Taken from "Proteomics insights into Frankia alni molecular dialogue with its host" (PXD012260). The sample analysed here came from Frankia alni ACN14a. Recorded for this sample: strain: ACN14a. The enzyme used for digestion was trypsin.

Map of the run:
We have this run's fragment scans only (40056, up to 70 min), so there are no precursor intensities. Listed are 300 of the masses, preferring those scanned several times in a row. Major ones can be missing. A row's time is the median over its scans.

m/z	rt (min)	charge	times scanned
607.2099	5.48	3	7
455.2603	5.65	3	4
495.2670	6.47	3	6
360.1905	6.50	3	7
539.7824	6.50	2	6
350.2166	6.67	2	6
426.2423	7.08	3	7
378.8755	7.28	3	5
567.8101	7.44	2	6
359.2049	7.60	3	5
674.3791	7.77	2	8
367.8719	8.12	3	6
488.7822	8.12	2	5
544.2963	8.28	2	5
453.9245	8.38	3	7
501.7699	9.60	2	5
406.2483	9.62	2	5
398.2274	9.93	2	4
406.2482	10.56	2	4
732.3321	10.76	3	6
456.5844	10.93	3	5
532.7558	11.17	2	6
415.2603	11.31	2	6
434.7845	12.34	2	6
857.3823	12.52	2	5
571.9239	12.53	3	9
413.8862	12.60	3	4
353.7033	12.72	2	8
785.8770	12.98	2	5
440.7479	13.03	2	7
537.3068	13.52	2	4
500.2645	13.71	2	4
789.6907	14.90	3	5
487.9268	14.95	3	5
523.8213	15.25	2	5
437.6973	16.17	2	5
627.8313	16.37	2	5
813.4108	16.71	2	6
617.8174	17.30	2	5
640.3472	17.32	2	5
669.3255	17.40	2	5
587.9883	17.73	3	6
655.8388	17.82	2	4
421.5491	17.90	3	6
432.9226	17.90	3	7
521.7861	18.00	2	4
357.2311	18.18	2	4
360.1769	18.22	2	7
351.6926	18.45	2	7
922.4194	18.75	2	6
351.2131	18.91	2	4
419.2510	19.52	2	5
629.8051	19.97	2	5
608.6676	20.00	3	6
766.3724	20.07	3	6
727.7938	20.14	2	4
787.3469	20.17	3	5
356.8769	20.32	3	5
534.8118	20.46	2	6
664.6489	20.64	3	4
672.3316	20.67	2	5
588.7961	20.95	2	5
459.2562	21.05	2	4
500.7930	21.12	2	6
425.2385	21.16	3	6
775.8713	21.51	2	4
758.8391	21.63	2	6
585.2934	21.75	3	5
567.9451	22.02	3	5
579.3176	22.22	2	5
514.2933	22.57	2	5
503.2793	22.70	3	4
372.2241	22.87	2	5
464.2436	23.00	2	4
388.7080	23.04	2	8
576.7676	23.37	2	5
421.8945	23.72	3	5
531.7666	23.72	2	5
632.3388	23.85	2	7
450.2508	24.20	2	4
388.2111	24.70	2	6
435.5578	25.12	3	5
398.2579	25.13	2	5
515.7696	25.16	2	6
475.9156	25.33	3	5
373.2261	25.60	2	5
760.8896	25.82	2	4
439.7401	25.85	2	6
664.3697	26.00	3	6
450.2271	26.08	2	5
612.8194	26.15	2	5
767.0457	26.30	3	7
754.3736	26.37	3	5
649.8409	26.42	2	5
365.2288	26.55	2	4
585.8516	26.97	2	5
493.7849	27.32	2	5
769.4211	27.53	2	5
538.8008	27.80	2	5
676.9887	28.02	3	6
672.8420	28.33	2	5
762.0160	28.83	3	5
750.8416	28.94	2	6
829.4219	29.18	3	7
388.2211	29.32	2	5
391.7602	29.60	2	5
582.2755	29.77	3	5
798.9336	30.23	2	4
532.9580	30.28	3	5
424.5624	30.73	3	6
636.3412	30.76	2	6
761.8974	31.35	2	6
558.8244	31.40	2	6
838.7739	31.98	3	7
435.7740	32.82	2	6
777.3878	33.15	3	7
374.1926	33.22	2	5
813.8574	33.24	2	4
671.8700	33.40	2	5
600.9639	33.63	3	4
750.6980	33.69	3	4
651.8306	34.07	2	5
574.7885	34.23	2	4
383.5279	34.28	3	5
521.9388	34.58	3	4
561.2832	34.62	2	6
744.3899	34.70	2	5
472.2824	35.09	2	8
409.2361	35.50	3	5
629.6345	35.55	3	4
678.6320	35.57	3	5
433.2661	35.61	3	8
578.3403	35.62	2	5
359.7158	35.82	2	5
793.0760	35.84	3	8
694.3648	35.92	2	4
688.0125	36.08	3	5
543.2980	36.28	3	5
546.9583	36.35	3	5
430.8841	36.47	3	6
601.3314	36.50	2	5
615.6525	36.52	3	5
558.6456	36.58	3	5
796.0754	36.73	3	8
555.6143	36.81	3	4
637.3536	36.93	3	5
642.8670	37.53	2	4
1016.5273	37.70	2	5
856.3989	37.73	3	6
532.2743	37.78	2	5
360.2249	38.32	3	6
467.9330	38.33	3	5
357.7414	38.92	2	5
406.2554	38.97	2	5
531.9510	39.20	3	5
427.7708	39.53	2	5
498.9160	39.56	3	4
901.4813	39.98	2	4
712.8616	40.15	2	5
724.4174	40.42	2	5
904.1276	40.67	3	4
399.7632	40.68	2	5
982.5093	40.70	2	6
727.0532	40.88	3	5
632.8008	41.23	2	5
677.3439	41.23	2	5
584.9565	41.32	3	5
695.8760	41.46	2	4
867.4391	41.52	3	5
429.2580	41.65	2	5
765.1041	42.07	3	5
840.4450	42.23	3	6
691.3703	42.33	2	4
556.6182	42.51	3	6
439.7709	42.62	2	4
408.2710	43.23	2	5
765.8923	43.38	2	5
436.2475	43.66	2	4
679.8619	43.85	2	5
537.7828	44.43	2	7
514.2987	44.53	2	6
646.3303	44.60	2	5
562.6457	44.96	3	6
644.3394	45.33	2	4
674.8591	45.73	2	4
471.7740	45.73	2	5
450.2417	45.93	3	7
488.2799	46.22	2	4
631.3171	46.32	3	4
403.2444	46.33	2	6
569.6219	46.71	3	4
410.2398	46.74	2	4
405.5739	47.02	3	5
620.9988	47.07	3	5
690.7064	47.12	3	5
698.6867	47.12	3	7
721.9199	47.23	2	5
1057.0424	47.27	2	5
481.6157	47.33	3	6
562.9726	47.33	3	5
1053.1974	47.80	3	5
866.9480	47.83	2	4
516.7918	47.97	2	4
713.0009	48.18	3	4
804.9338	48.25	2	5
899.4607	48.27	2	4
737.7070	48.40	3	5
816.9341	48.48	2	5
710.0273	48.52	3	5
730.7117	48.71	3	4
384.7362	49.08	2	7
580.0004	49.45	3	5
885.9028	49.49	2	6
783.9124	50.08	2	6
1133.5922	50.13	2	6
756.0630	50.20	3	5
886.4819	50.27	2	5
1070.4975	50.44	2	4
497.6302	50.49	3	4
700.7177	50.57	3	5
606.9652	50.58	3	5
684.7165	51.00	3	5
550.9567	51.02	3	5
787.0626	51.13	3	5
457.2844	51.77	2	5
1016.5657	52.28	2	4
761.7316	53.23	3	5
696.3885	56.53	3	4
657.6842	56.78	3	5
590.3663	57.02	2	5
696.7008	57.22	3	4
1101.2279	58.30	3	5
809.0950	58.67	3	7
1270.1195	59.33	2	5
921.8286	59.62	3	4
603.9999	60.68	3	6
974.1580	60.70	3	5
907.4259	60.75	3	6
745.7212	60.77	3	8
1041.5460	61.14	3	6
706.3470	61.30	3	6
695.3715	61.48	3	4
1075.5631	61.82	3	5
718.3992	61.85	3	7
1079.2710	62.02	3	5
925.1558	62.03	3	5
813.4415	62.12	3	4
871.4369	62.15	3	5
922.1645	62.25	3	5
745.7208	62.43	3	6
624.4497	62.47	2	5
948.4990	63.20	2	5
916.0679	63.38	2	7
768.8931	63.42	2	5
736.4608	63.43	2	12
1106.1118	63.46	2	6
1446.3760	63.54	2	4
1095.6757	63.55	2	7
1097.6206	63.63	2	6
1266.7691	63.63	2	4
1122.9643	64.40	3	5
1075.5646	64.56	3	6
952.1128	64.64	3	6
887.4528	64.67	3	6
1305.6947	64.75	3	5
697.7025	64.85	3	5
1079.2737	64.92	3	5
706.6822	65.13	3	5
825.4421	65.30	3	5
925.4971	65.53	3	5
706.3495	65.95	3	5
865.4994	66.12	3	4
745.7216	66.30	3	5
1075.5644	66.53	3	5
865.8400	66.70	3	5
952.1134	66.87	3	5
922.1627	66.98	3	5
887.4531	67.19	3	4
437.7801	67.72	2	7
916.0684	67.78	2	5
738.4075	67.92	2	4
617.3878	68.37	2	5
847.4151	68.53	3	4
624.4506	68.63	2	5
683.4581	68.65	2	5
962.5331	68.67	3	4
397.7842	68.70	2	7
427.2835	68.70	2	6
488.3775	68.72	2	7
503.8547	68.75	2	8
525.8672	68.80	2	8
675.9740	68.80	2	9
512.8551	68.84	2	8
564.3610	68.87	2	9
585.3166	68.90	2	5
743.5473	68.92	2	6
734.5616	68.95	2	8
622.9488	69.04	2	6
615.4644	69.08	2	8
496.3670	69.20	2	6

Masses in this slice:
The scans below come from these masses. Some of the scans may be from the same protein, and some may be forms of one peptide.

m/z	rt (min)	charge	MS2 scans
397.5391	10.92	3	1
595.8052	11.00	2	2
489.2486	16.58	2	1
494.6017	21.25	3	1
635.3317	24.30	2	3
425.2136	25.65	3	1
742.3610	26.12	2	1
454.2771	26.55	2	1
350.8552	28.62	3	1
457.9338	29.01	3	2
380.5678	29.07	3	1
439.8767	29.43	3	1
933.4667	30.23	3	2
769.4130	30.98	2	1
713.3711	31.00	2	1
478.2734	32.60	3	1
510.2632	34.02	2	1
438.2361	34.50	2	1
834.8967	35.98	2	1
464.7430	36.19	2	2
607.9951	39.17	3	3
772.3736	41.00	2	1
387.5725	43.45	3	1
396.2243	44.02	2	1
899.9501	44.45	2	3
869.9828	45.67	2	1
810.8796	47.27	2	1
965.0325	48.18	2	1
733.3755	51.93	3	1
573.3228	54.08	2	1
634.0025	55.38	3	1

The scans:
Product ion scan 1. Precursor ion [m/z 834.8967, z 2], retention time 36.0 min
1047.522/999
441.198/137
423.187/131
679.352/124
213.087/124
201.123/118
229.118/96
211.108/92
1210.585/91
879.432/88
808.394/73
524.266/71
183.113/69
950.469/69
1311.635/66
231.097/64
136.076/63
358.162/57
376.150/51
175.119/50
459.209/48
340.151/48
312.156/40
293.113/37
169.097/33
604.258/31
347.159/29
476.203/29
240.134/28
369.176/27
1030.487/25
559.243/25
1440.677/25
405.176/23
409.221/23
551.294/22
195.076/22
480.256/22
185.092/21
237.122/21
Fragment assignments: 175.119 is y1 +R, 409.221 is y3 +YA, 480.256 is y4 +A, 551.294 is y5 +A, 679.352 is y7 +GA, 808.394 is y8 +E, 879.432 is y9 +A, 950.469 is y10 +A, 1047.522 is y11 +P, 524.266 is y11(2+), 1210.585 is y12 +Y, 1311.635 is y13 +T, 1440.677 is y14 +E, 229.118 is b2 +EV, 358.162 is b3 +E, 459.209 is b4 +T, 1030.487 is y11-17, 211.108 is b2-18, 340.151 is b3-18, 441.198 is b4-18, 604.258 is b5-18, 201.123 is a2, 169.097 is int. PA, 213.087 is int. ET-18, 231.097 is int. ET, 240.134 is int. PAA, 369.176 is int. PAAE, 136.076 is imm(Y)
Possible identities:
1) EVETYPAAEGAAAYAR	0.99
From: Oxidoreductase (FRAAL4891, Q0RG57)

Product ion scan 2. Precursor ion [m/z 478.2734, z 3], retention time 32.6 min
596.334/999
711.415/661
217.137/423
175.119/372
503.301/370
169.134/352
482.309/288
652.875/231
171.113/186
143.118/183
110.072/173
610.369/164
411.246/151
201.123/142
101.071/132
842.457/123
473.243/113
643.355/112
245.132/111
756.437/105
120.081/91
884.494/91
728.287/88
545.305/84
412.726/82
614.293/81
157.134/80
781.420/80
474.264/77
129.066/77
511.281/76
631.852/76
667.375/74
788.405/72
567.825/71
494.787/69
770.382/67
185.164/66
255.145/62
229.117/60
Fragment assignments: 175.119 is y1 +R, 473.243 is y5, 643.355 is y7 +GI, 756.437 is y8 +L, 884.494 is y9 +Q, 511.281 is y10(2+) +H, 567.825 is y11(2+) +L, 596.334 is y12(2+) +G, 631.852 is y13(2+) +A, 667.375 is y14(2+) +A, 171.113 is b2 +VA, 143.118 is a2, 101.071 is imm(Q), 110.072 is imm(H)
Possible identities:
1) VAAGLHQLGIGPGSR	0.99
From: Short-chain-fatty-acid--CoA ligase (Acyl-CoA synthetase) (FadK-like) (FRAAL3361, Q0RKF3)

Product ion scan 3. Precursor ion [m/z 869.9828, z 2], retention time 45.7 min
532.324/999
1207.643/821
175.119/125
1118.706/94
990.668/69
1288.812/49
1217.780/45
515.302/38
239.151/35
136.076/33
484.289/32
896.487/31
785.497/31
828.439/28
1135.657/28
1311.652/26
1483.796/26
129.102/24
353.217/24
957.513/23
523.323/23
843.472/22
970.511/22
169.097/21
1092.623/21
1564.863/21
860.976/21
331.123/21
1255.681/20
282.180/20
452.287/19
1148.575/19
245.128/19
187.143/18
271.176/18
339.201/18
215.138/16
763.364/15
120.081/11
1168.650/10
Fragment assignments: 175.119 is y1 +R, 532.324 is y4 +PFI, 843.472 is y7 +PVD, 957.513 is y8 +N, 1255.681 is y12, 1483.796 is y14 +VE, 484.289 is b4, 896.487 is b9, 1092.623 is b11 +PV, 1207.643 is b12 +D, 1564.863 is b15 +PFI, 271.176 is y2-17, 515.302 is y4-17, 239.151 is b2-17, 860.976 is precursor-18(2+), 245.128 is int. PF, 120.081 is imm(F)
Possible identities:
1) VRVEAAGVNPVDPFIR	0.90
From: Oxidoreductase (FRAAL4891, Q0RG57)

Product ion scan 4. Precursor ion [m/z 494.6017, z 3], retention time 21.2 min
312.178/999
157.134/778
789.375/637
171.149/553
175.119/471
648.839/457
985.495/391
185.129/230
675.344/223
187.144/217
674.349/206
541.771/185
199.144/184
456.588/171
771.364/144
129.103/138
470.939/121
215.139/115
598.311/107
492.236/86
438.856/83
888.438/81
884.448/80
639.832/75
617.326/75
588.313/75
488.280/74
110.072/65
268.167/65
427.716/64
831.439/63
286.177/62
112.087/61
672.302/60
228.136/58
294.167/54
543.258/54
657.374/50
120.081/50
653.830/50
Fragment assignments: 175.119 is y1 +R, 312.178 is y2 +H, 427.716 is y7(2+), 492.236 is y8(2+) +E, 541.771 is y9(2+) +V, 598.311 is y10(2+) +L, 648.839 is y11(2+) +T, 185.129 is b2 +AI, 286.177 is b3 +T, 294.167 is y2-18, 639.832 is y11-18(2+), 268.167 is b3-18, 157.134 is a2, 187.144 is int. IT-28, 215.139 is int. IT, 110.072 is imm(H), 112.087 is imm(R-17)
Possible identities:
1) AITLVESSRPDHR isolated at M+1	0.99
From: ATPase/kinase associated with arginine transport (argK, Q0RFZ9)

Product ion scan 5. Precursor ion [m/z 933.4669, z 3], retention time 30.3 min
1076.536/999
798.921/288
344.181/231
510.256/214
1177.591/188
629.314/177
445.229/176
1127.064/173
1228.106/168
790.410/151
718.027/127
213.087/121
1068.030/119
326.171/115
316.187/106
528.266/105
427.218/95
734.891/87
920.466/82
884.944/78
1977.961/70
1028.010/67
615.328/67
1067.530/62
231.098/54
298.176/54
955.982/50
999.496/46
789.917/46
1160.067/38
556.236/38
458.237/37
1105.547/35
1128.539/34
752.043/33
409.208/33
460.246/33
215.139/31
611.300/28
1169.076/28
Fragment assignments: 458.237 is y4, 460.246 is y8(2+), 615.328 is y12(2+), 734.891 is y15(2+) +PAA, 798.921 is y16(2+) +Q, 884.944 is y18(2+) +GD, 920.466 is y19(2+) +A, 955.982 is y20(2+) +A, 999.496 is y21(2+) +S, 1028.010 is y22(2+) +G, 1076.536 is y23(2+) +P, 1127.064 is y24(2+) +T, 1177.591 is y25(2+) +T, 1228.106 is y26(2+) +T, 231.098 is b2 +[+42.0106]-ST, 344.181 is b3 +L, 445.229 is b4 +T, 789.917 is y16-18(2+), 790.410 is y16-17(2+), 1067.530 is y23-18(2+), 1068.030 is y23-17(2+), 1169.076 is y25-17(2+), 213.087 is b2-18, 326.171 is b3-18, 427.218 is b4-18, 528.266 is b5-18, 629.314 is b6-18, 316.187 is a3, 215.139 is int. TL
Possible identities:
1) [+42.0106]-STLTTTPGSAAGDQPAAPAAAPAHRPADR	0.99
From: Carbamoyl phosphate synthase small chain (carA, Q0RF80)

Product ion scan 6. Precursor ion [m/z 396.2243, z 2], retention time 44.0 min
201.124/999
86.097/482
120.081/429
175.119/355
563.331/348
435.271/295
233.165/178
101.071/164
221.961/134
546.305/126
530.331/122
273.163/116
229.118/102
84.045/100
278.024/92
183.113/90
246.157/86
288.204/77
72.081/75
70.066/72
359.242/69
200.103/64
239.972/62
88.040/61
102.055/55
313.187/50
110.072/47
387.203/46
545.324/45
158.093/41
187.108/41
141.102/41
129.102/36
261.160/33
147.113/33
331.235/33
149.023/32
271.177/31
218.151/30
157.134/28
Fragment assignments: 175.119 is y1 +R, 288.204 is y2 +L, 359.242 is y3 +A, 563.331 is y5 +GF, 229.118 is b2 +EV, 158.093 is y1-17, 271.177 is y2-17, 546.305 is y5-17, 102.055 is a1, 201.124 is a2, 72.081 is imm(V), 84.045 is imm(E-18), 86.097 is imm(L/I), 120.081 is imm(F)
Possible identities:
1) EVGFALR	0.95
From: Short-chain-fatty-acid--CoA ligase (Acyl-CoA synthetase) (FadK-like) (FRAAL3361, Q0RKF3)

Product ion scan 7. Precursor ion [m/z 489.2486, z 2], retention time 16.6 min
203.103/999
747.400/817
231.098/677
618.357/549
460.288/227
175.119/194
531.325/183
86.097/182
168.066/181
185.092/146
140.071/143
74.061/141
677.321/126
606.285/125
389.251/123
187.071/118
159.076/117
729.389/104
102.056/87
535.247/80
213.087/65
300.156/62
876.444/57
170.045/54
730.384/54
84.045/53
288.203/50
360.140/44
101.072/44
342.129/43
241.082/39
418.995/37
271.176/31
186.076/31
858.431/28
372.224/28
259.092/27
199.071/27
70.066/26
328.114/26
Fragment assignments: 175.119 is y1 +R, 288.203 is y2 +L, 389.251 is y3 +T, 460.288 is y4 +A, 531.325 is y5 +A, 618.357 is y6 +S, 747.400 is y7 +E, 876.444 is y8 +E, 231.098 is b2 +TE, 360.140 is b3 +E, 271.176 is y2-17, 372.224 is y3-17, 729.389 is y7-18, 858.431 is y8-18, 213.087 is b2-18, 342.129 is b3-18, 74.061 is a1, 203.103 is a2, 159.076 is int. SA, 241.082 is int. EE-18, 259.092 is int. EE, 84.045 is imm(E-18), 86.097 is imm(L/I), 102.056 is imm(E)
Possible identities:
1) TEESAATLR	0.99
From: Oxidoreductase (FRAAL4891, Q0RG57)

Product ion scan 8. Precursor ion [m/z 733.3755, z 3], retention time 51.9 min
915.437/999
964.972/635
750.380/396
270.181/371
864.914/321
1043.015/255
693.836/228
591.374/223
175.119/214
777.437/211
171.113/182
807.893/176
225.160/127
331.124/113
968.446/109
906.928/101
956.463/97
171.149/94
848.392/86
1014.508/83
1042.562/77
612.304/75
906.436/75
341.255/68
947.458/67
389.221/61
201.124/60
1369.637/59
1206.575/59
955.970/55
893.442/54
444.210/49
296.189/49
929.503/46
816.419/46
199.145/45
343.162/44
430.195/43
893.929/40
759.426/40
Fragment assignments: 175.119 is y1 +R, 591.374 is y4 +FLR, 296.189 is y4(2+), 777.437 is y6 +AD, 389.221 is y6(2+), 612.304 is y10(2+), 693.836 is y11(2+) +Y, 750.380 is y12(2+) +I, 807.893 is y13(2+) +D, 864.914 is y14(2+) +N, 915.437 is y15(2+) +T, 964.972 is y16(2+) +V, 1014.508 is y17(2+) +V, 1043.015 is y18(2+) +G, 171.113 is b2 +LG, 270.181 is b3 +V, 759.426 is y6-18, 1206.575 is y10-17, 1369.637 is y11-17, 906.436 is y15-18(2+), 906.928 is y15-17(2+), 955.970 is y16-18(2+), 956.463 is y16-17(2+), 171.149 is int. VV-28, 199.145 is int. VV, 201.124 is int. VT, 331.124 is int. TND, 343.162 is int. NDI, 430.195 is int. VTND, 444.210 is int. TNDI
Possible identities:
1) LGVVTNDIYTTEDADFLRR	0.99
From: Urease accessory protein UreG (ureG, Q0RM12)

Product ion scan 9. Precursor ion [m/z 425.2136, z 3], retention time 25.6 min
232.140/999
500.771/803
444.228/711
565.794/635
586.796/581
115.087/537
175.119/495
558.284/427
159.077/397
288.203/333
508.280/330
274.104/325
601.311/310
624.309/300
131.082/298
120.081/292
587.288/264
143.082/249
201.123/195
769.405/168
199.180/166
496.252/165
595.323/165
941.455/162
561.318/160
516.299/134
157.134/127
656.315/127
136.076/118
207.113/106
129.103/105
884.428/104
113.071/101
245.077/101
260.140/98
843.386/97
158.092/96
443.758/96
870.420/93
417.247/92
Fragment assignments: 175.119 is y1 +R, 232.140 is y2 +G, 500.771 is y9(2+), 558.284 is y10(2+) +D, 586.796 is y11(2+) +G, 159.077 is b2 +TG, 274.104 is b3 +D, 158.092 is y1-17, 870.420 is y8-17, 131.082 is a2
Possible identities:
1) TGDLGMVRPDGR	0.99
From: Short-chain-fatty-acid--CoA ligase (Acyl-CoA synthetase) (FadK-like) (FRAAL3361, Q0RKF3)

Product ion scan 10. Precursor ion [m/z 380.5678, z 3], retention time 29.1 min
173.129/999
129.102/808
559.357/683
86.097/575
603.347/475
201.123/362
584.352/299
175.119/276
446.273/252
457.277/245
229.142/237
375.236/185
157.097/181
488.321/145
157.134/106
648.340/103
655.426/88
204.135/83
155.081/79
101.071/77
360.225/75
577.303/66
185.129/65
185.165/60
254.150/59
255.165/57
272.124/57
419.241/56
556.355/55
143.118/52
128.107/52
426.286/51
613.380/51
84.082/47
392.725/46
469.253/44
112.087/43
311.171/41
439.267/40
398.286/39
Fragment assignments: 204.135 is y2 +GK, 360.225 is y4 +GV, 457.277 is y5 +P, 229.142 is y5(2+), 426.286 is b4, 584.352 is b6 +TG, 129.102 is y1-18, 255.165 is b5-18(2+), 398.286 is a4, 556.355 is a6, 254.150 is int. GVP, 311.171 is int. GVPG, 84.082 is imm(K-17), 86.097 is imm(L/I), 112.087 is imm(R-17)
Possible identities:
1) RVGITGVPGVGK	0.90
From: ATPase/kinase associated with arginine transport (argK, Q0RFZ9)
Another precursor seems to contribute: GVDLTVR/2 at m/z 380.22, with 157.097 is b2, 175.119 is y1, 272.124 is b3, 375.236 is y3, 488.321 is y4, 603.347 is y5

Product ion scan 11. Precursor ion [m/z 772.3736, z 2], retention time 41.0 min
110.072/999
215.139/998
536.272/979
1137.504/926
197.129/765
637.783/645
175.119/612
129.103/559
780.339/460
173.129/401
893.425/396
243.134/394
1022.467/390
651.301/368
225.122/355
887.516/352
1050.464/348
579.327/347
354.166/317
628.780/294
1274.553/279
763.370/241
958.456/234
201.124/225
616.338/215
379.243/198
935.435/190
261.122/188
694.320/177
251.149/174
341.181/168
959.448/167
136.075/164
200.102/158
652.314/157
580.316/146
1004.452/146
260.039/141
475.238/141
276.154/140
Fragment assignments: 175.119 is y1 +R, 475.238 is y4 +WGG, 935.435 is y8, 1050.464 is y9 +D, 1137.504 is y10 +S, 1274.553 is y11 +H, 637.783 is y11(2+), 694.320 is y12(2+) +L, 628.780 is y11-18(2+), 129.103 is a2, 763.370 is precursor-18(2+), 110.072 is imm(H)
Possible identities:
1) GVLHSDESLMWGGR	0.99
From: Short-chain-fatty-acid--CoA ligase (Acyl-CoA synthetase) (FadK-like) (FRAAL3361, Q0RKF3)

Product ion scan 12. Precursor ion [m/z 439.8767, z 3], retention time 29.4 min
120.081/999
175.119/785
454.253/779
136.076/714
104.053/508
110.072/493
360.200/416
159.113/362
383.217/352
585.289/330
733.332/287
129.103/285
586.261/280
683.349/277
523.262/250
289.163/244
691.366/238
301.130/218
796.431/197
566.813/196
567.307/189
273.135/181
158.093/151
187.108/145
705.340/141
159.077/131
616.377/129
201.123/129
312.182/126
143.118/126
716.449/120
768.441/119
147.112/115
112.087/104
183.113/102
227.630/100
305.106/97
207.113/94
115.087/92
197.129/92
Fragment assignments: 175.119 is y1 +R, 312.182 is y2 +H, 383.217 is y3 +A, 454.253 is y4 +A, 227.630 is y4(2+), 585.289 is y5 +M, 301.130 is b2 +HY, 586.261 is b5 +IDG, 733.332 is b6 +F, 158.093 is y1-17, 273.135 is a2, 705.340 is a6, 104.053 is imm(M), 110.072 is imm(H), 112.087 is imm(R-17), 120.081 is imm(F), 136.076 is imm(Y)
Possible identities:
1) HYIDGFMAAHR	0.99
From: Methyltransferase (FRAAL4484, Q0RHA5)

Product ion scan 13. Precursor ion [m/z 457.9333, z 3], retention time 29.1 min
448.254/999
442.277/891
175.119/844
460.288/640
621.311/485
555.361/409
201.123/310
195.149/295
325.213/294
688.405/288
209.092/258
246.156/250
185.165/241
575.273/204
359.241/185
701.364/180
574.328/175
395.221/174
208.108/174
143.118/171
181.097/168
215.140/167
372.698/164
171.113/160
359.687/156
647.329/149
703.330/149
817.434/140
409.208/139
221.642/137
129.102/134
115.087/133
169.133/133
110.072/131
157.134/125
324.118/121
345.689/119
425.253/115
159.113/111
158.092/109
Fragment assignments: 175.119 is y1 +R, 442.277 is y4 +PAV, 221.642 is y4(2+), 555.361 is y5 +I, 171.113 is b2 +LG, 621.311 is b6, 359.687 is b7(2+) +P, 817.434 is b8 +V, 158.092 is y1-17, 425.253 is y4-17, 143.118 is a2, 110.072 is imm(H)
Possible identities:
1) LGAHQNPVIPAVR	0.99
From: Short-chain-fatty-acid--CoA ligase (Acyl-CoA synthetase) (FadK-like) (FRAAL3361, Q0RKF3)

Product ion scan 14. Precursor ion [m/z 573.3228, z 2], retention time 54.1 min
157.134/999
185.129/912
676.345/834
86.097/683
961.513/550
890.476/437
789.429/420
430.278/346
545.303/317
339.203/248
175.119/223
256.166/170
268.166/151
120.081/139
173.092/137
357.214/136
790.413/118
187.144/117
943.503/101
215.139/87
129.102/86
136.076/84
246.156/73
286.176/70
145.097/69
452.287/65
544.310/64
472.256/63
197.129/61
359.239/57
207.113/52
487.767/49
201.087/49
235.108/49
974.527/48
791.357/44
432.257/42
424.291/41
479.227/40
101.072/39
Fragment assignments: 175.119 is y1 +R, 246.156 is y2 +A, 359.239 is y3 +I, 430.278 is y4 +A, 545.303 is y5 +D, 676.345 is y6 +M, 789.429 is y7 +I, 890.476 is y8 +T, 961.513 is y9 +A, 185.129 is b2 +AL, 256.166 is b3 +A, 357.214 is b4 +T, 943.503 is y9-18, 472.256 is y9-18(2+), 339.203 is b4-18, 452.287 is b5-18, 157.134 is a2, 145.097 is int. AT-28, 173.092 is int. AT, 187.144 is int. TI-28, 197.129 is int. TI-18, 215.139 is int. TI, 268.166 is int. LAT-18, 286.176 is int. LAT, 86.097 is imm(L/I)
Possible identities:
1) ALATIMDAIAR	0.99
From: Oxidoreductase (FRAAL4891, Q0RG57)

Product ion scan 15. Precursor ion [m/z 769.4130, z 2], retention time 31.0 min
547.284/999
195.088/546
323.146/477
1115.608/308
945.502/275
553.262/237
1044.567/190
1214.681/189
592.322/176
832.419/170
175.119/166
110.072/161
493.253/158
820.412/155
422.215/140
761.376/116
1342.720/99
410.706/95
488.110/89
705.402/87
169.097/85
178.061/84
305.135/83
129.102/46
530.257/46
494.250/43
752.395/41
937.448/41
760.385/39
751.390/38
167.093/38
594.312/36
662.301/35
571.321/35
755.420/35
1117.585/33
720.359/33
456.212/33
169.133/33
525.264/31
Fragment assignments: 175.119 is y1 +R, 547.284 is y5, 662.301 is y6 +D, 761.376 is y7 +V, 832.419 is y8 +A, 945.502 is y9 +L, 1044.567 is y10 +V, 1115.608 is y11 +A, 1214.681 is y12 +V, 1342.720 is y13 +Q, 195.088 is b2 +GH, 323.146 is b3 +Q, 422.215 is b4 +V, 493.253 is b5 +A, 592.322 is b6 +V, 705.402 is b7 +L, 530.257 is y5-17, 305.135 is b3-18, 167.093 is a2, 110.072 is imm(H)
Possible identities:
1) GHQVAVLAVDPSSTR isolated at M+1	0.99
From: ATPase/kinase associated with arginine transport (argK, Q0RFZ9)

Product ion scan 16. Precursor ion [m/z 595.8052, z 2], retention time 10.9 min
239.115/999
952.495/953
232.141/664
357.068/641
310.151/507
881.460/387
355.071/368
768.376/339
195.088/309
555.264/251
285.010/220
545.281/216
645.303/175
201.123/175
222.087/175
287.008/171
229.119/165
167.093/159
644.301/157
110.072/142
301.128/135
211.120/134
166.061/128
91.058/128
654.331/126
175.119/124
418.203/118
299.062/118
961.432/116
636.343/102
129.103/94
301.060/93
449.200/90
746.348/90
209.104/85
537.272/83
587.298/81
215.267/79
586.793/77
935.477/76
Fragment assignments: 175.119 is y1 +R, 232.141 is y2 +G, 418.203 is y4 +AD, 555.264 is y5 +H, 654.331 is y6 +V, 768.376 is y7 +N, 881.460 is y8 +L, 952.495 is y9 +A, 545.281 is y10(2+) +H, 239.115 is b2 +TH, 310.151 is b3 +A, 537.272 is b5 +LN, 636.343 is b6 +V, 935.477 is y9-17, 211.120 is a2, 586.793 is precursor-18(2+), 587.298 is precursor-17(2+), 209.104 is int. HA, 110.072 is imm(H)
Possible identities:
1) THALNVHADGR	0.99
From: Oxidoreductase (FRAAL4891, Q0RG57)

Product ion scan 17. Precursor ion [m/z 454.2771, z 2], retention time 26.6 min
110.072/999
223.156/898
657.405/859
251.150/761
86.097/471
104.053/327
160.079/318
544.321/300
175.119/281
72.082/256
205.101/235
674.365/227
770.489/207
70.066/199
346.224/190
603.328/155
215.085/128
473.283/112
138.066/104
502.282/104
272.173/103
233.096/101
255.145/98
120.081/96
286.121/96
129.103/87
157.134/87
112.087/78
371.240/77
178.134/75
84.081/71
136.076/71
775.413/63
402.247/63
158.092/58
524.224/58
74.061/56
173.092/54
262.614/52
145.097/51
Fragment assignments: 175.119 is y1 +R, 402.247 is y4 +GLG, 473.283 is y5 +A, 544.321 is y6 +A, 657.405 is y7 +L, 770.489 is y8 +L, 251.150 is b2 +HL, 158.092 is y1-17, 346.224 is b3-18, 223.156 is a2, 86.097 is imm(L/I), 110.072 is imm(H), 112.087 is imm(R-17)
Possible identities:
1) HLLAAGLGR	0.99
From: Short-chain-fatty-acid--CoA ligase (Acyl-CoA synthetase) (FadK-like) (FRAAL3361, Q0RKF3)

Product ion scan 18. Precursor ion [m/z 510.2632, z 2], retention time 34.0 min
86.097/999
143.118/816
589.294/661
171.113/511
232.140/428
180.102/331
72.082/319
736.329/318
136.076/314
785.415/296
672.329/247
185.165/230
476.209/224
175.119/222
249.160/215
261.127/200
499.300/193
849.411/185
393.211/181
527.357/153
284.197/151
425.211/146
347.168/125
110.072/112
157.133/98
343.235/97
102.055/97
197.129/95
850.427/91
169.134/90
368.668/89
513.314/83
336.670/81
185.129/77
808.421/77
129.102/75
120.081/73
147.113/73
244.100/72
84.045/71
Fragment assignments: 175.119 is y1 +R, 232.140 is y2 +G, 347.168 is y3 +D, 476.209 is y4 +E, 589.294 is y5 +L, 736.329 is y6 +M[+15.9949], 368.668 is y6(2+), 849.411 is y7 +L, 425.211 is y7(2+), 171.113 is b2 +AV, 284.197 is b3 +L, 672.329 is y6-64, 336.670 is y6-64(2+), 785.415 is y7-64, 393.211 is y7-64(2+), 143.118 is a2, 261.127 is int. LM[+15.9949], 72.082 is imm(V), 84.045 is imm(E-18), 86.097 is imm(L/I), 102.055 is imm(E)
Possible identities:
1) AVLM[+15.9949]LEDGR	0.99
From: Carbamoyl phosphate synthase small chain (carA, Q0RF80)

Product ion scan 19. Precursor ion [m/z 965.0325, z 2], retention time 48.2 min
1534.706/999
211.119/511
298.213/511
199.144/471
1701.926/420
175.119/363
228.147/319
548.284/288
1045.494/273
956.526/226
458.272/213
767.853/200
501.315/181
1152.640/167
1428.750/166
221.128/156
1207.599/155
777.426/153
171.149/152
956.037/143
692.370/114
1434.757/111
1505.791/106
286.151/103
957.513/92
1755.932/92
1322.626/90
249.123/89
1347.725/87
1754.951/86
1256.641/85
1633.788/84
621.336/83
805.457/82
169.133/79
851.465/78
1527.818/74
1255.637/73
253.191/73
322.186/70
Fragment assignments: 175.119 is y1 +R, 501.315 is y4 +VVQ, 777.426 is y6 +FE, 1347.725 is y12, 1434.757 is y13 +S, 1505.791 is y14 +A, 1701.926 is y16 +PV, 851.465 is y16(2+), 228.147 is b2 +AR, 1152.640 is b12, 1428.750 is b14 +FE, 1527.818 is b15 +V, 1754.951 is b17 +VQ, 286.151 is y2-17, 211.119 is b2-17, 956.037 is precursor-18(2+), 956.526 is precursor-17(2+)
Possible identities:
1) ARPVASGSALLEFEVVQR	0.90
From: ABM domain-containing protein (FRAAL1712, Q0RQ12)
Another precursor seems to contribute: VVVVPDDGSEEIAYPVSR/2 at m/z 965.99, with 199.144 is b2, 298.213 is b3, 458.272 is y4, 621.336 is y5, 692.370 is y6, 805.457 is y7, 1207.599 is y11, 1322.626 is y12, 1534.706 is y14

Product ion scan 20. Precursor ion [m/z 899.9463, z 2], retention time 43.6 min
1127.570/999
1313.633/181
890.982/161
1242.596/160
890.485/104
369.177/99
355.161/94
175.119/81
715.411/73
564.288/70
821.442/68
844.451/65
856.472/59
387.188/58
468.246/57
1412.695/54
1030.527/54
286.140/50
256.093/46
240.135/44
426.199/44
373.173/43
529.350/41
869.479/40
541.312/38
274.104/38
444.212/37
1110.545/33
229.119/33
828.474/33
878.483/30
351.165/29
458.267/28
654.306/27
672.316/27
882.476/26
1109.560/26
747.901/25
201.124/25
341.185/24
Fragment assignments: 175.119 is y1 +R, 529.350 is y4 +LQI, 715.411 is y6 +GE, 844.451 is y7 +E, 1127.570 is y10 +PGE, 564.288 is y10(2+), 1242.596 is y11 +D, 1313.633 is y12 +A, 1412.695 is y13 +V, 229.119 is b2 +LD, 286.140 is b3 +G, 387.188 is b4 +T, 672.316 is b7 +VAD, 1109.560 is y10-18, 1110.545 is y10-17, 369.177 is b4-18, 468.246 is b5-18, 654.306 is b7-18, 201.124 is a2, 256.093 is int. DGT-18, 274.104 is int. DGT, 373.173 is int. DGTV
Possible identities:
1) LDGTVADPGEEGELQIR	0.99
From: Short-chain-fatty-acid--CoA ligase (Acyl-CoA synthetase) (FadK-like) (FRAAL3361, Q0RKF3)

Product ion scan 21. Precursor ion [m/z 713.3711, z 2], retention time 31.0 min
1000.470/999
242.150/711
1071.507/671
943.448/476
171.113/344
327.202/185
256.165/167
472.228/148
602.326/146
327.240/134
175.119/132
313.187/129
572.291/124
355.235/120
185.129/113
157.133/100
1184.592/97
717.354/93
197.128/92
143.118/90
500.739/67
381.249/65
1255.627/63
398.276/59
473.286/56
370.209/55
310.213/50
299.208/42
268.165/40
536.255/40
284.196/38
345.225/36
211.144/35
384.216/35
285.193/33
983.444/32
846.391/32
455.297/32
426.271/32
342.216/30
Fragment assignments: 175.119 is y1 +R, 345.225 is y3 +AV, 473.286 is y4 +Q, 602.326 is y5 +E, 717.354 is y6 +D, 846.391 is y7 +E, 943.448 is y8 +P, 472.228 is y8(2+), 1000.470 is y9 +G, 500.739 is y9(2+), 1071.507 is y10 +A, 536.255 is y10(2+), 1184.592 is y11 +L, 1255.627 is y12 +A, 171.113 is b2 +VA, 242.150 is b3 +A, 355.235 is b4 +L, 426.271 is b5 +A, 983.444 is y9-17, 143.118 is a2, 327.240 is a4, 398.276 is a5, 157.133 is int. AL-28, 185.129 is int. AL, 256.165 is int. AAL, 313.187 is int. ALAG, 327.202 is int. AALA
Possible identities:
1) VAALAGPEDEQAVR	0.99
From: Oxidoreductase (FRAAL4891, Q0RG57)

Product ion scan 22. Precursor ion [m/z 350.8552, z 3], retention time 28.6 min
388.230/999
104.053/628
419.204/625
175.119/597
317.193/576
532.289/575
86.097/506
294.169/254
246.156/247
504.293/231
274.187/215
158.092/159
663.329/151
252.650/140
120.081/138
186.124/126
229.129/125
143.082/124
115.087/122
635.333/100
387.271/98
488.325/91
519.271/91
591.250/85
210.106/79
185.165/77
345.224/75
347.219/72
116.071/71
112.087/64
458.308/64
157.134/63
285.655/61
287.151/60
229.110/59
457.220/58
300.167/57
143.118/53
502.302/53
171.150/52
Fragment assignments: 175.119 is y1 +R, 246.156 is y2 +A, 317.193 is y3 +A, 388.230 is y4 +A, 519.271 is y5 +M, 419.204 is b3 +FRD, 210.106 is b3(2+), 532.289 is b4 +L, 663.329 is b5 +M, 158.092 is y1-17, 229.129 is y2-17, 300.167 is y3-17, 287.151 is b2-17, 504.293 is a4, 635.333 is a5, 115.087 is int. AA-28, 143.082 is int. AA, 86.097 is imm(L/I), 104.053 is imm(M), 112.087 is imm(R-17), 120.081 is imm(F)
Possible identities:
1) FRDLMAAAR	0.99
From: Carbamoyl phosphate synthase small chain (carA, Q0RF80)

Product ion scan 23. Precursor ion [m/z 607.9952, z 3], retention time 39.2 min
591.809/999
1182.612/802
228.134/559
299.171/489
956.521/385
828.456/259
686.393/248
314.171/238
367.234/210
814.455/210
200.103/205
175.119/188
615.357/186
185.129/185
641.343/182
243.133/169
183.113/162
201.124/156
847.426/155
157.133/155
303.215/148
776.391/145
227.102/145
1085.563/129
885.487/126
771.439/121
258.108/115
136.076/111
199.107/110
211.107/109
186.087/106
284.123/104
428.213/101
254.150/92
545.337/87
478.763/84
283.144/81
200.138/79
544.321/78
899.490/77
Fragment assignments: 175.119 is y1 +R, 303.215 is y2 +K, 545.337 is y4 +LE, 771.439 is y6 +PE, 828.456 is y7 +G, 899.490 is y8 +A, 956.521 is y9 +G, 478.763 is y9(2+), 1085.563 is y10 +E, 1182.612 is y11 +P, 591.809 is y11(2+), 641.343 is y12(2+) +V, 228.134 is b2 +IN, 299.171 is b3 +A, 211.107 is b2-17, 200.138 is a2, 157.133 is int. AI-28, 185.129 is int. AI, 186.087 is int. NA, 199.107 is int. PE-28, 227.102 is int. PE, 243.133 is int. IE, 258.108 is int. EGA, 284.123 is int. PEG, 314.171 is int. AIE, 428.213 is int. NAIE
Possible identities:
1) INAIEVPEGAGPELEKR	0.99
From: ABM domain-containing protein (FRAAL1712, Q0RQ12)

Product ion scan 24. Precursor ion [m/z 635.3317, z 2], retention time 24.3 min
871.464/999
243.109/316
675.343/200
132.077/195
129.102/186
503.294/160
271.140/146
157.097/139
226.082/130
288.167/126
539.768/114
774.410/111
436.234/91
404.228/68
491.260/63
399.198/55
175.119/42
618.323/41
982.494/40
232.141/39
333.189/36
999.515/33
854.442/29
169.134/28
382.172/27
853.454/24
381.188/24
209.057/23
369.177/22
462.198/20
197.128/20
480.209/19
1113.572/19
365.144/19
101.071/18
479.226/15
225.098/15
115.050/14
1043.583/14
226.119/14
Fragment assignments: 175.119 is y1 +R, 232.141 is y2 +G, 333.189 is y3 +T, 404.228 is y4 +A, 503.294 is y5 +V, 618.323 is y6 +D, 675.343 is y7 +G, 774.410 is y8 +V, 871.464 is y9 +P, 436.234 is y9(2+), 999.515 is y10 +Q, 1113.572 is y11 +N, 157.097 is b2 +GV, 271.140 is b3 +N, 399.198 is b4 +Q, 853.454 is y9-18, 854.442 is y9-17, 982.494 is y10-17, 491.260 is y10-18(2+), 381.188 is b4-18, 382.172 is b4-17, 479.226 is b5-17, 129.102 is a2, 169.134 is int. PV-28, 197.128 is int. PV, 226.119 is int. QP, 243.109 is int. NQ, 369.177 is int. PVGD, 101.071 is imm(Q)
Possible identities:
1) GVNQPVGDVATGR	0.99
From: Carbamoyl phosphate synthase small chain (carA, Q0RF80)

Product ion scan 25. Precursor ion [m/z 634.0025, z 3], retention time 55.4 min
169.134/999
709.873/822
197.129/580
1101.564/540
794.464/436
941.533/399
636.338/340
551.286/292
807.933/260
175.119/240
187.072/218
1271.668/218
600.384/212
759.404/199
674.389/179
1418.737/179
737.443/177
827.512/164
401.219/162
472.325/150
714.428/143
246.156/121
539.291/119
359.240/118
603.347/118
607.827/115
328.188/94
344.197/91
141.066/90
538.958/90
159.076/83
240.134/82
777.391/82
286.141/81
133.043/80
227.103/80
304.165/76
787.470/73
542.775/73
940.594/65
Fragment assignments: 175.119 is y1 +R, 246.156 is y2 +A, 359.240 is y3 +L, 472.325 is y4 +L, 600.384 is y5 +Q, 737.443 is y6 +H, 794.464 is y7 +G, 941.533 is y8 +F, 1101.564 is y9 +C[+57.0215], 551.286 is y9(2+), 607.827 is y10(2+) +I, 1271.668 is y11 +G, 636.338 is y11(2+), 1418.737 is y12 +F, 709.873 is y12(2+), 759.404 is y13(2+) +V, 807.933 is y14(2+) +P, 538.958 is y14(3+), 187.072 is b2 +AD, 286.141 is b3 +V, 542.775 is y9-17(2+), 159.076 is a2, 169.134 is int. VP-28, 197.129 is int. VP, 304.165 is int. VFG, 344.197 is int. PVF, 401.219 is int. PVFG, 133.043 is imm(C(cam)), 539.291 is y14(3+) 13C
Possible identities:
1) ADVPVFGIC[+57.0215]FGHQLLAR	0.99
From: Carbamoyl phosphate synthase small chain (carA, Q0RF80)

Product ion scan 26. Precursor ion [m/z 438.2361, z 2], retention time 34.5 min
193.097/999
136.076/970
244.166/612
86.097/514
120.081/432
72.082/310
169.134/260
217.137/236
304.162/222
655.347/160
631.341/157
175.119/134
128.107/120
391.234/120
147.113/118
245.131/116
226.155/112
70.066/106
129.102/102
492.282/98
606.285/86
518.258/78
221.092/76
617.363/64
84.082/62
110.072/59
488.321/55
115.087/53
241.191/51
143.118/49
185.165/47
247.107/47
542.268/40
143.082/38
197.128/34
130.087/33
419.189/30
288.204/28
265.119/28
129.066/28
Fragment assignments: 175.119 is y1 +R, 304.162 is y2 +E, 419.189 is y3 +D, 518.258 is y4 +V, 631.341 is y5 +I, 245.131 is b2 +LM, 217.137 is a2, 72.082 is imm(V), 86.097 is imm(L/I)
Possible identities:
1) LMIVDER	0.99
From: Short-chain-fatty-acid--CoA ligase (Acyl-CoA synthetase) (FadK-like) (FRAAL3361, Q0RKF3)

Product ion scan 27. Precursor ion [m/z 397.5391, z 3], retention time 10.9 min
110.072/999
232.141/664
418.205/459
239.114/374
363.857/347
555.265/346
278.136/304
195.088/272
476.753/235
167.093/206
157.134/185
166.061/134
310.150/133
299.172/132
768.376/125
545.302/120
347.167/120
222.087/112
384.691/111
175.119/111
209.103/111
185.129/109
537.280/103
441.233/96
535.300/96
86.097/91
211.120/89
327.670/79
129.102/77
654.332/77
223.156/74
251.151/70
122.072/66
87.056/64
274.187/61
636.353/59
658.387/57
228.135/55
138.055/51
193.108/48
The same neutral mass as scan 16, in a different charge state and at about the same time. Shared peaks include that scan's b5, b6, y1, y2, y4, y5, y6 and y7.
Fragment assignments: 175.119 is y1 +R, 232.141 is y2 +G, 347.167 is y3 +D, 418.205 is y4 +A, 555.265 is y5 +H, 278.136 is y5(2+), 654.332 is y6 +V, 327.670 is y6(2+), 768.376 is y7 +N, 384.691 is y7(2+), 441.233 is y8(2+) +L, 476.753 is y9(2+) +A, 363.857 is y10(3+) +H, 239.114 is b2 +TH, 310.150 is b3 +A, 537.280 is b5 +LN, 636.353 is b6 +V, 211.120 is a2, 157.134 is int. AL-28, 185.129 is int. AL, 209.103 is int. HA, 228.135 is int. LN, 299.172 is int. ALN, 86.097 is imm(L/I), 87.056 is imm(N), 110.072 is imm(H)
Possible identities:
1) THALNVHADGR	0.99
From: Oxidoreductase (FRAAL4891, Q0RG57)

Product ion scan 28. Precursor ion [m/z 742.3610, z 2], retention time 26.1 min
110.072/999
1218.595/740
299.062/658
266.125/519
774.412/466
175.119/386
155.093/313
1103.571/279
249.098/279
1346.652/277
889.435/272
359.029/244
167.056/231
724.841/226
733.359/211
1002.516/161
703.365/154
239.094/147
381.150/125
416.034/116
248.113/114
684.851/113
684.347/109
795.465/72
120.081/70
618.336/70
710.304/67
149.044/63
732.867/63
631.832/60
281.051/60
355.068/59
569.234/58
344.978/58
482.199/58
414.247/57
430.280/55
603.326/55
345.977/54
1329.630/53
Fragment assignments: 175.119 is y1 +R, 430.280 is y4 +LAA, 703.365 is y7 +SGE, 774.412 is y8 +A, 889.435 is y9 +D, 1002.516 is y10 +L, 1103.571 is y11 +T, 1218.595 is y12 +D, 1346.652 is y13 +Q, 266.125 is b2 +HQ, 381.150 is b3 +D, 482.199 is b4 +T, 710.304 is b6 +LD, 1329.630 is y13-17, 248.113 is b2-18, 249.098 is b2-17, 733.359 is precursor-18(2+), 110.072 is imm(H)
Possible identities:
1) HQDTLDASGELAAR	0.99
From: ATPase/kinase associated with arginine transport (argK, Q0RFZ9)

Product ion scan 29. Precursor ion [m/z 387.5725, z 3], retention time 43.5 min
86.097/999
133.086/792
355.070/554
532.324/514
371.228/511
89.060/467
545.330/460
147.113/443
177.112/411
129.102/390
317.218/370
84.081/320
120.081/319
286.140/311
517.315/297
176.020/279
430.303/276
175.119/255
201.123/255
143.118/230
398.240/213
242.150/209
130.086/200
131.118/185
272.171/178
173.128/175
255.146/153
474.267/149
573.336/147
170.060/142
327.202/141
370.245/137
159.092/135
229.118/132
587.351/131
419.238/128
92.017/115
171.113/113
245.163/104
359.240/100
Fragment assignments: 147.113 is y1 +K, 317.218 is y3 +GI, 430.303 is y4 +L, 545.330 is y5 +D, 517.315 is b5, 129.102 is y1-18, 130.086 is y1-17, 242.150 is int. VAA, 286.140 is int. AVD, 370.245 is int. KVAA, 84.081 is imm(K-17), 86.097 is imm(L/I), 120.081 is imm(F)
Possible identities:
1) FKVAAVDLGIK	0.99
From: Carbamoyl phosphate synthase small chain (carA, Q0RF80)

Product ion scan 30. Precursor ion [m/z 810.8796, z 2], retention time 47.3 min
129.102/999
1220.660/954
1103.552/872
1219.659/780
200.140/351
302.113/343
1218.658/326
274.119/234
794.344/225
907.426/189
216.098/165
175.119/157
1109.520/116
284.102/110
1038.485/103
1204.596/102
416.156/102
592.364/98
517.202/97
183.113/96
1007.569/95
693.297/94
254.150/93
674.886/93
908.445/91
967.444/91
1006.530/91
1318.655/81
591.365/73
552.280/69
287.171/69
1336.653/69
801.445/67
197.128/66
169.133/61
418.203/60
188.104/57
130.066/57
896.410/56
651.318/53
Fragment assignments: 175.119 is y1 +R, 693.297 is y6, 794.344 is y7 +T, 907.426 is y8 +L, 1103.552 is y10 +PV, 552.280 is y10(2+), 1204.596 is y11 +T, 1318.655 is y12 +N, 302.113 is b2 +DW, 416.156 is b3 +N, 517.202 is b4 +T, 651.318 is y12-17(2+), 284.102 is b2-18, 274.119 is a2
Possible identities:
1) DWNTPVLTC[+57.0215]SAAER isolated at M+1	0.99
From: ATPase/kinase associated with arginine transport (argK, Q0RFZ9)

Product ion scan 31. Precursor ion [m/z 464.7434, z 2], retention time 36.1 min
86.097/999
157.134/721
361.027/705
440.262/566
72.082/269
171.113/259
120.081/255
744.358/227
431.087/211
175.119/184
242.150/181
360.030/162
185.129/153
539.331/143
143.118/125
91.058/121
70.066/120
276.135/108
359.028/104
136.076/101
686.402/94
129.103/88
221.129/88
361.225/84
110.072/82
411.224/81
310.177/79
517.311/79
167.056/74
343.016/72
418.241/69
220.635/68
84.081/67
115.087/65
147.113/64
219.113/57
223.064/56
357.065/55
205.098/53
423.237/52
Fragment assignments: 147.113 is y1 +K, 310.177 is y2 +Y, 411.224 is y3 +T, 744.358 is y6 +GFE, 185.129 is b2 +AL, 242.150 is b3 +G, 129.103 is y1-18, 157.134 is a2, 143.118 is int. LG-28, 171.113 is int. LG, 205.098 is int. GF, 84.081 is imm(K-17), 86.097 is imm(L/I), 120.081 is imm(F), 136.076 is imm(Y)
Possible identities:
1) ALGFETYK	0.99
From: Carbamoyl phosphate synthase small chain (carA, Q0RF80)

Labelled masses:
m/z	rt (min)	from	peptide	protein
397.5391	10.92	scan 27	THALNVHADGR	Oxidoreductase (Q0RG57)
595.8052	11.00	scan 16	THALNVHADGR	Oxidoreductase (Q0RG57)
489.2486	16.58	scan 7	TEESAATLR	Oxidoreductase (Q0RG57)
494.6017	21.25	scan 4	AITLVESSRPDHR isolated at M+1	argK
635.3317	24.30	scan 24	GVNQPVGDVATGR	carA
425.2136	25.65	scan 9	TGDLGMVRPDGR	Short-chain-fatty-acid--CoA ligase (Acyl-CoA synthetase) (FadK-like) (Q0RKF3)
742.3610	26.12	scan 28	HQDTLDASGELAAR	argK
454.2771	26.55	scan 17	HLLAAGLGR	Short-chain-fatty-acid--CoA ligase (Acyl-CoA synthetase) (FadK-like) (Q0RKF3)
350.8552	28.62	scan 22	FRDLMAAAR	carA
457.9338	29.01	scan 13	LGAHQNPVIPAVR	Short-chain-fatty-acid--CoA ligase (Acyl-CoA synthetase) (FadK-like) (Q0RKF3)
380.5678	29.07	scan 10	RVGITGVPGVGK	argK
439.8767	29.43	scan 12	HYIDGFMAAHR	Methyltransferase (Q0RHA5)
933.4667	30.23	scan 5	[+42.0106]-STLTTTPGSAAGDQPAAPAAAPAHRPADR	carA
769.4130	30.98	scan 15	GHQVAVLAVDPSSTR isolated at M+1	argK
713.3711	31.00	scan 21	VAALAGPEDEQAVR	Oxidoreductase (Q0RG57)
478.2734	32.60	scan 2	VAAGLHQLGIGPGSR	Short-chain-fatty-acid--CoA ligase (Acyl-CoA synthetase) (FadK-like) (Q0RKF3)
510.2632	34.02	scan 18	AVLM[+15.9949]LEDGR	carA
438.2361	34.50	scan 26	LMIVDER	Short-chain-fatty-acid--CoA ligase (Acyl-CoA synthetase) (FadK-like) (Q0RKF3)
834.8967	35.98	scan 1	EVETYPAAEGAAAYAR	Oxidoreductase (Q0RG57)
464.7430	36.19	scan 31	ALGFETYK	carA
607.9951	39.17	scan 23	INAIEVPEGAGPELEKR	ABM domain-containing protein (Q0RQ12)
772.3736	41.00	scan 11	GVLHSDESLMWGGR	Short-chain-fatty-acid--CoA ligase (Acyl-CoA synthetase) (FadK-like) (Q0RKF3)
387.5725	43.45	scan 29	FKVAAVDLGIK	carA
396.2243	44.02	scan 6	EVGFALR	Short-chain-fatty-acid--CoA ligase (Acyl-CoA synthetase) (FadK-like) (Q0RKF3)
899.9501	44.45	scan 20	LDGTVADPGEEGELQIR	Short-chain-fatty-acid--CoA ligase (Acyl-CoA synthetase) (FadK-like) (Q0RKF3)
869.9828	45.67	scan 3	VRVEAAGVNPVDPFIR	Oxidoreductase (Q0RG57)
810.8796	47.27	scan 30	DWNTPVLTC[+57.0215]SAAER isolated at M+1	argK
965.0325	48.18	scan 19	ARPVASGSALLEFEVVQR	ABM domain-containing protein (Q0RQ12)
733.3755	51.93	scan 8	LGVVTNDIYTTEDADFLRR	ureG
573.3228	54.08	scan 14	ALATIMDAIAR	Oxidoreductase (Q0RG57)
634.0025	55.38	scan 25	ADVPVFGIC[+57.0215]FGHQLLAR	carA

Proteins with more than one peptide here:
- Scans 1, 3, 7, 14, 16, 21 and 27: 6 peptides of Oxidoreductase (FRAAL4891, Q0RG57). These scans cover residues 32-47, 174-187, 198-206, 253-274 and 281-296 of its 310 residues.
- Scans 2, 6, 9, 11, 13, 17, 20 and 26: 8 peptides of Short-chain-fatty-acid--CoA ligase (Acyl-CoA synthetase) (FadK-like) (FRAAL3361, Q0RKF3). These scans cover residues 34-40, 56-70, 91-103, 106-112, 188-201, 357-373, 398-409 and 480-488 of its 527 residues.
- Scans 4, 10, 15, 28 and 30: 5 peptides of ATPase/kinase associated with arginine transport (argK, Q0RFZ9). These scans cover residues 25-37, 56-67, 82-96, 232-245 and 258-271 of its 338 residues.
- Scans 5, 18, 22, 24, 25, 29 and 31: 7 peptides of Carbamoyl phosphate synthase small chain (carA, Q0RF80). These scans cover residues 2-30, 36-44, 228-238, 297-321, 328-340 and 412-420 of its 431 residues.
- Scans 19 and 23: 2 peptides of ABM domain-containing protein (FRAAL1712, Q0RQ12). These scans cover residues 6-22 and 80-97 of its 104 residues.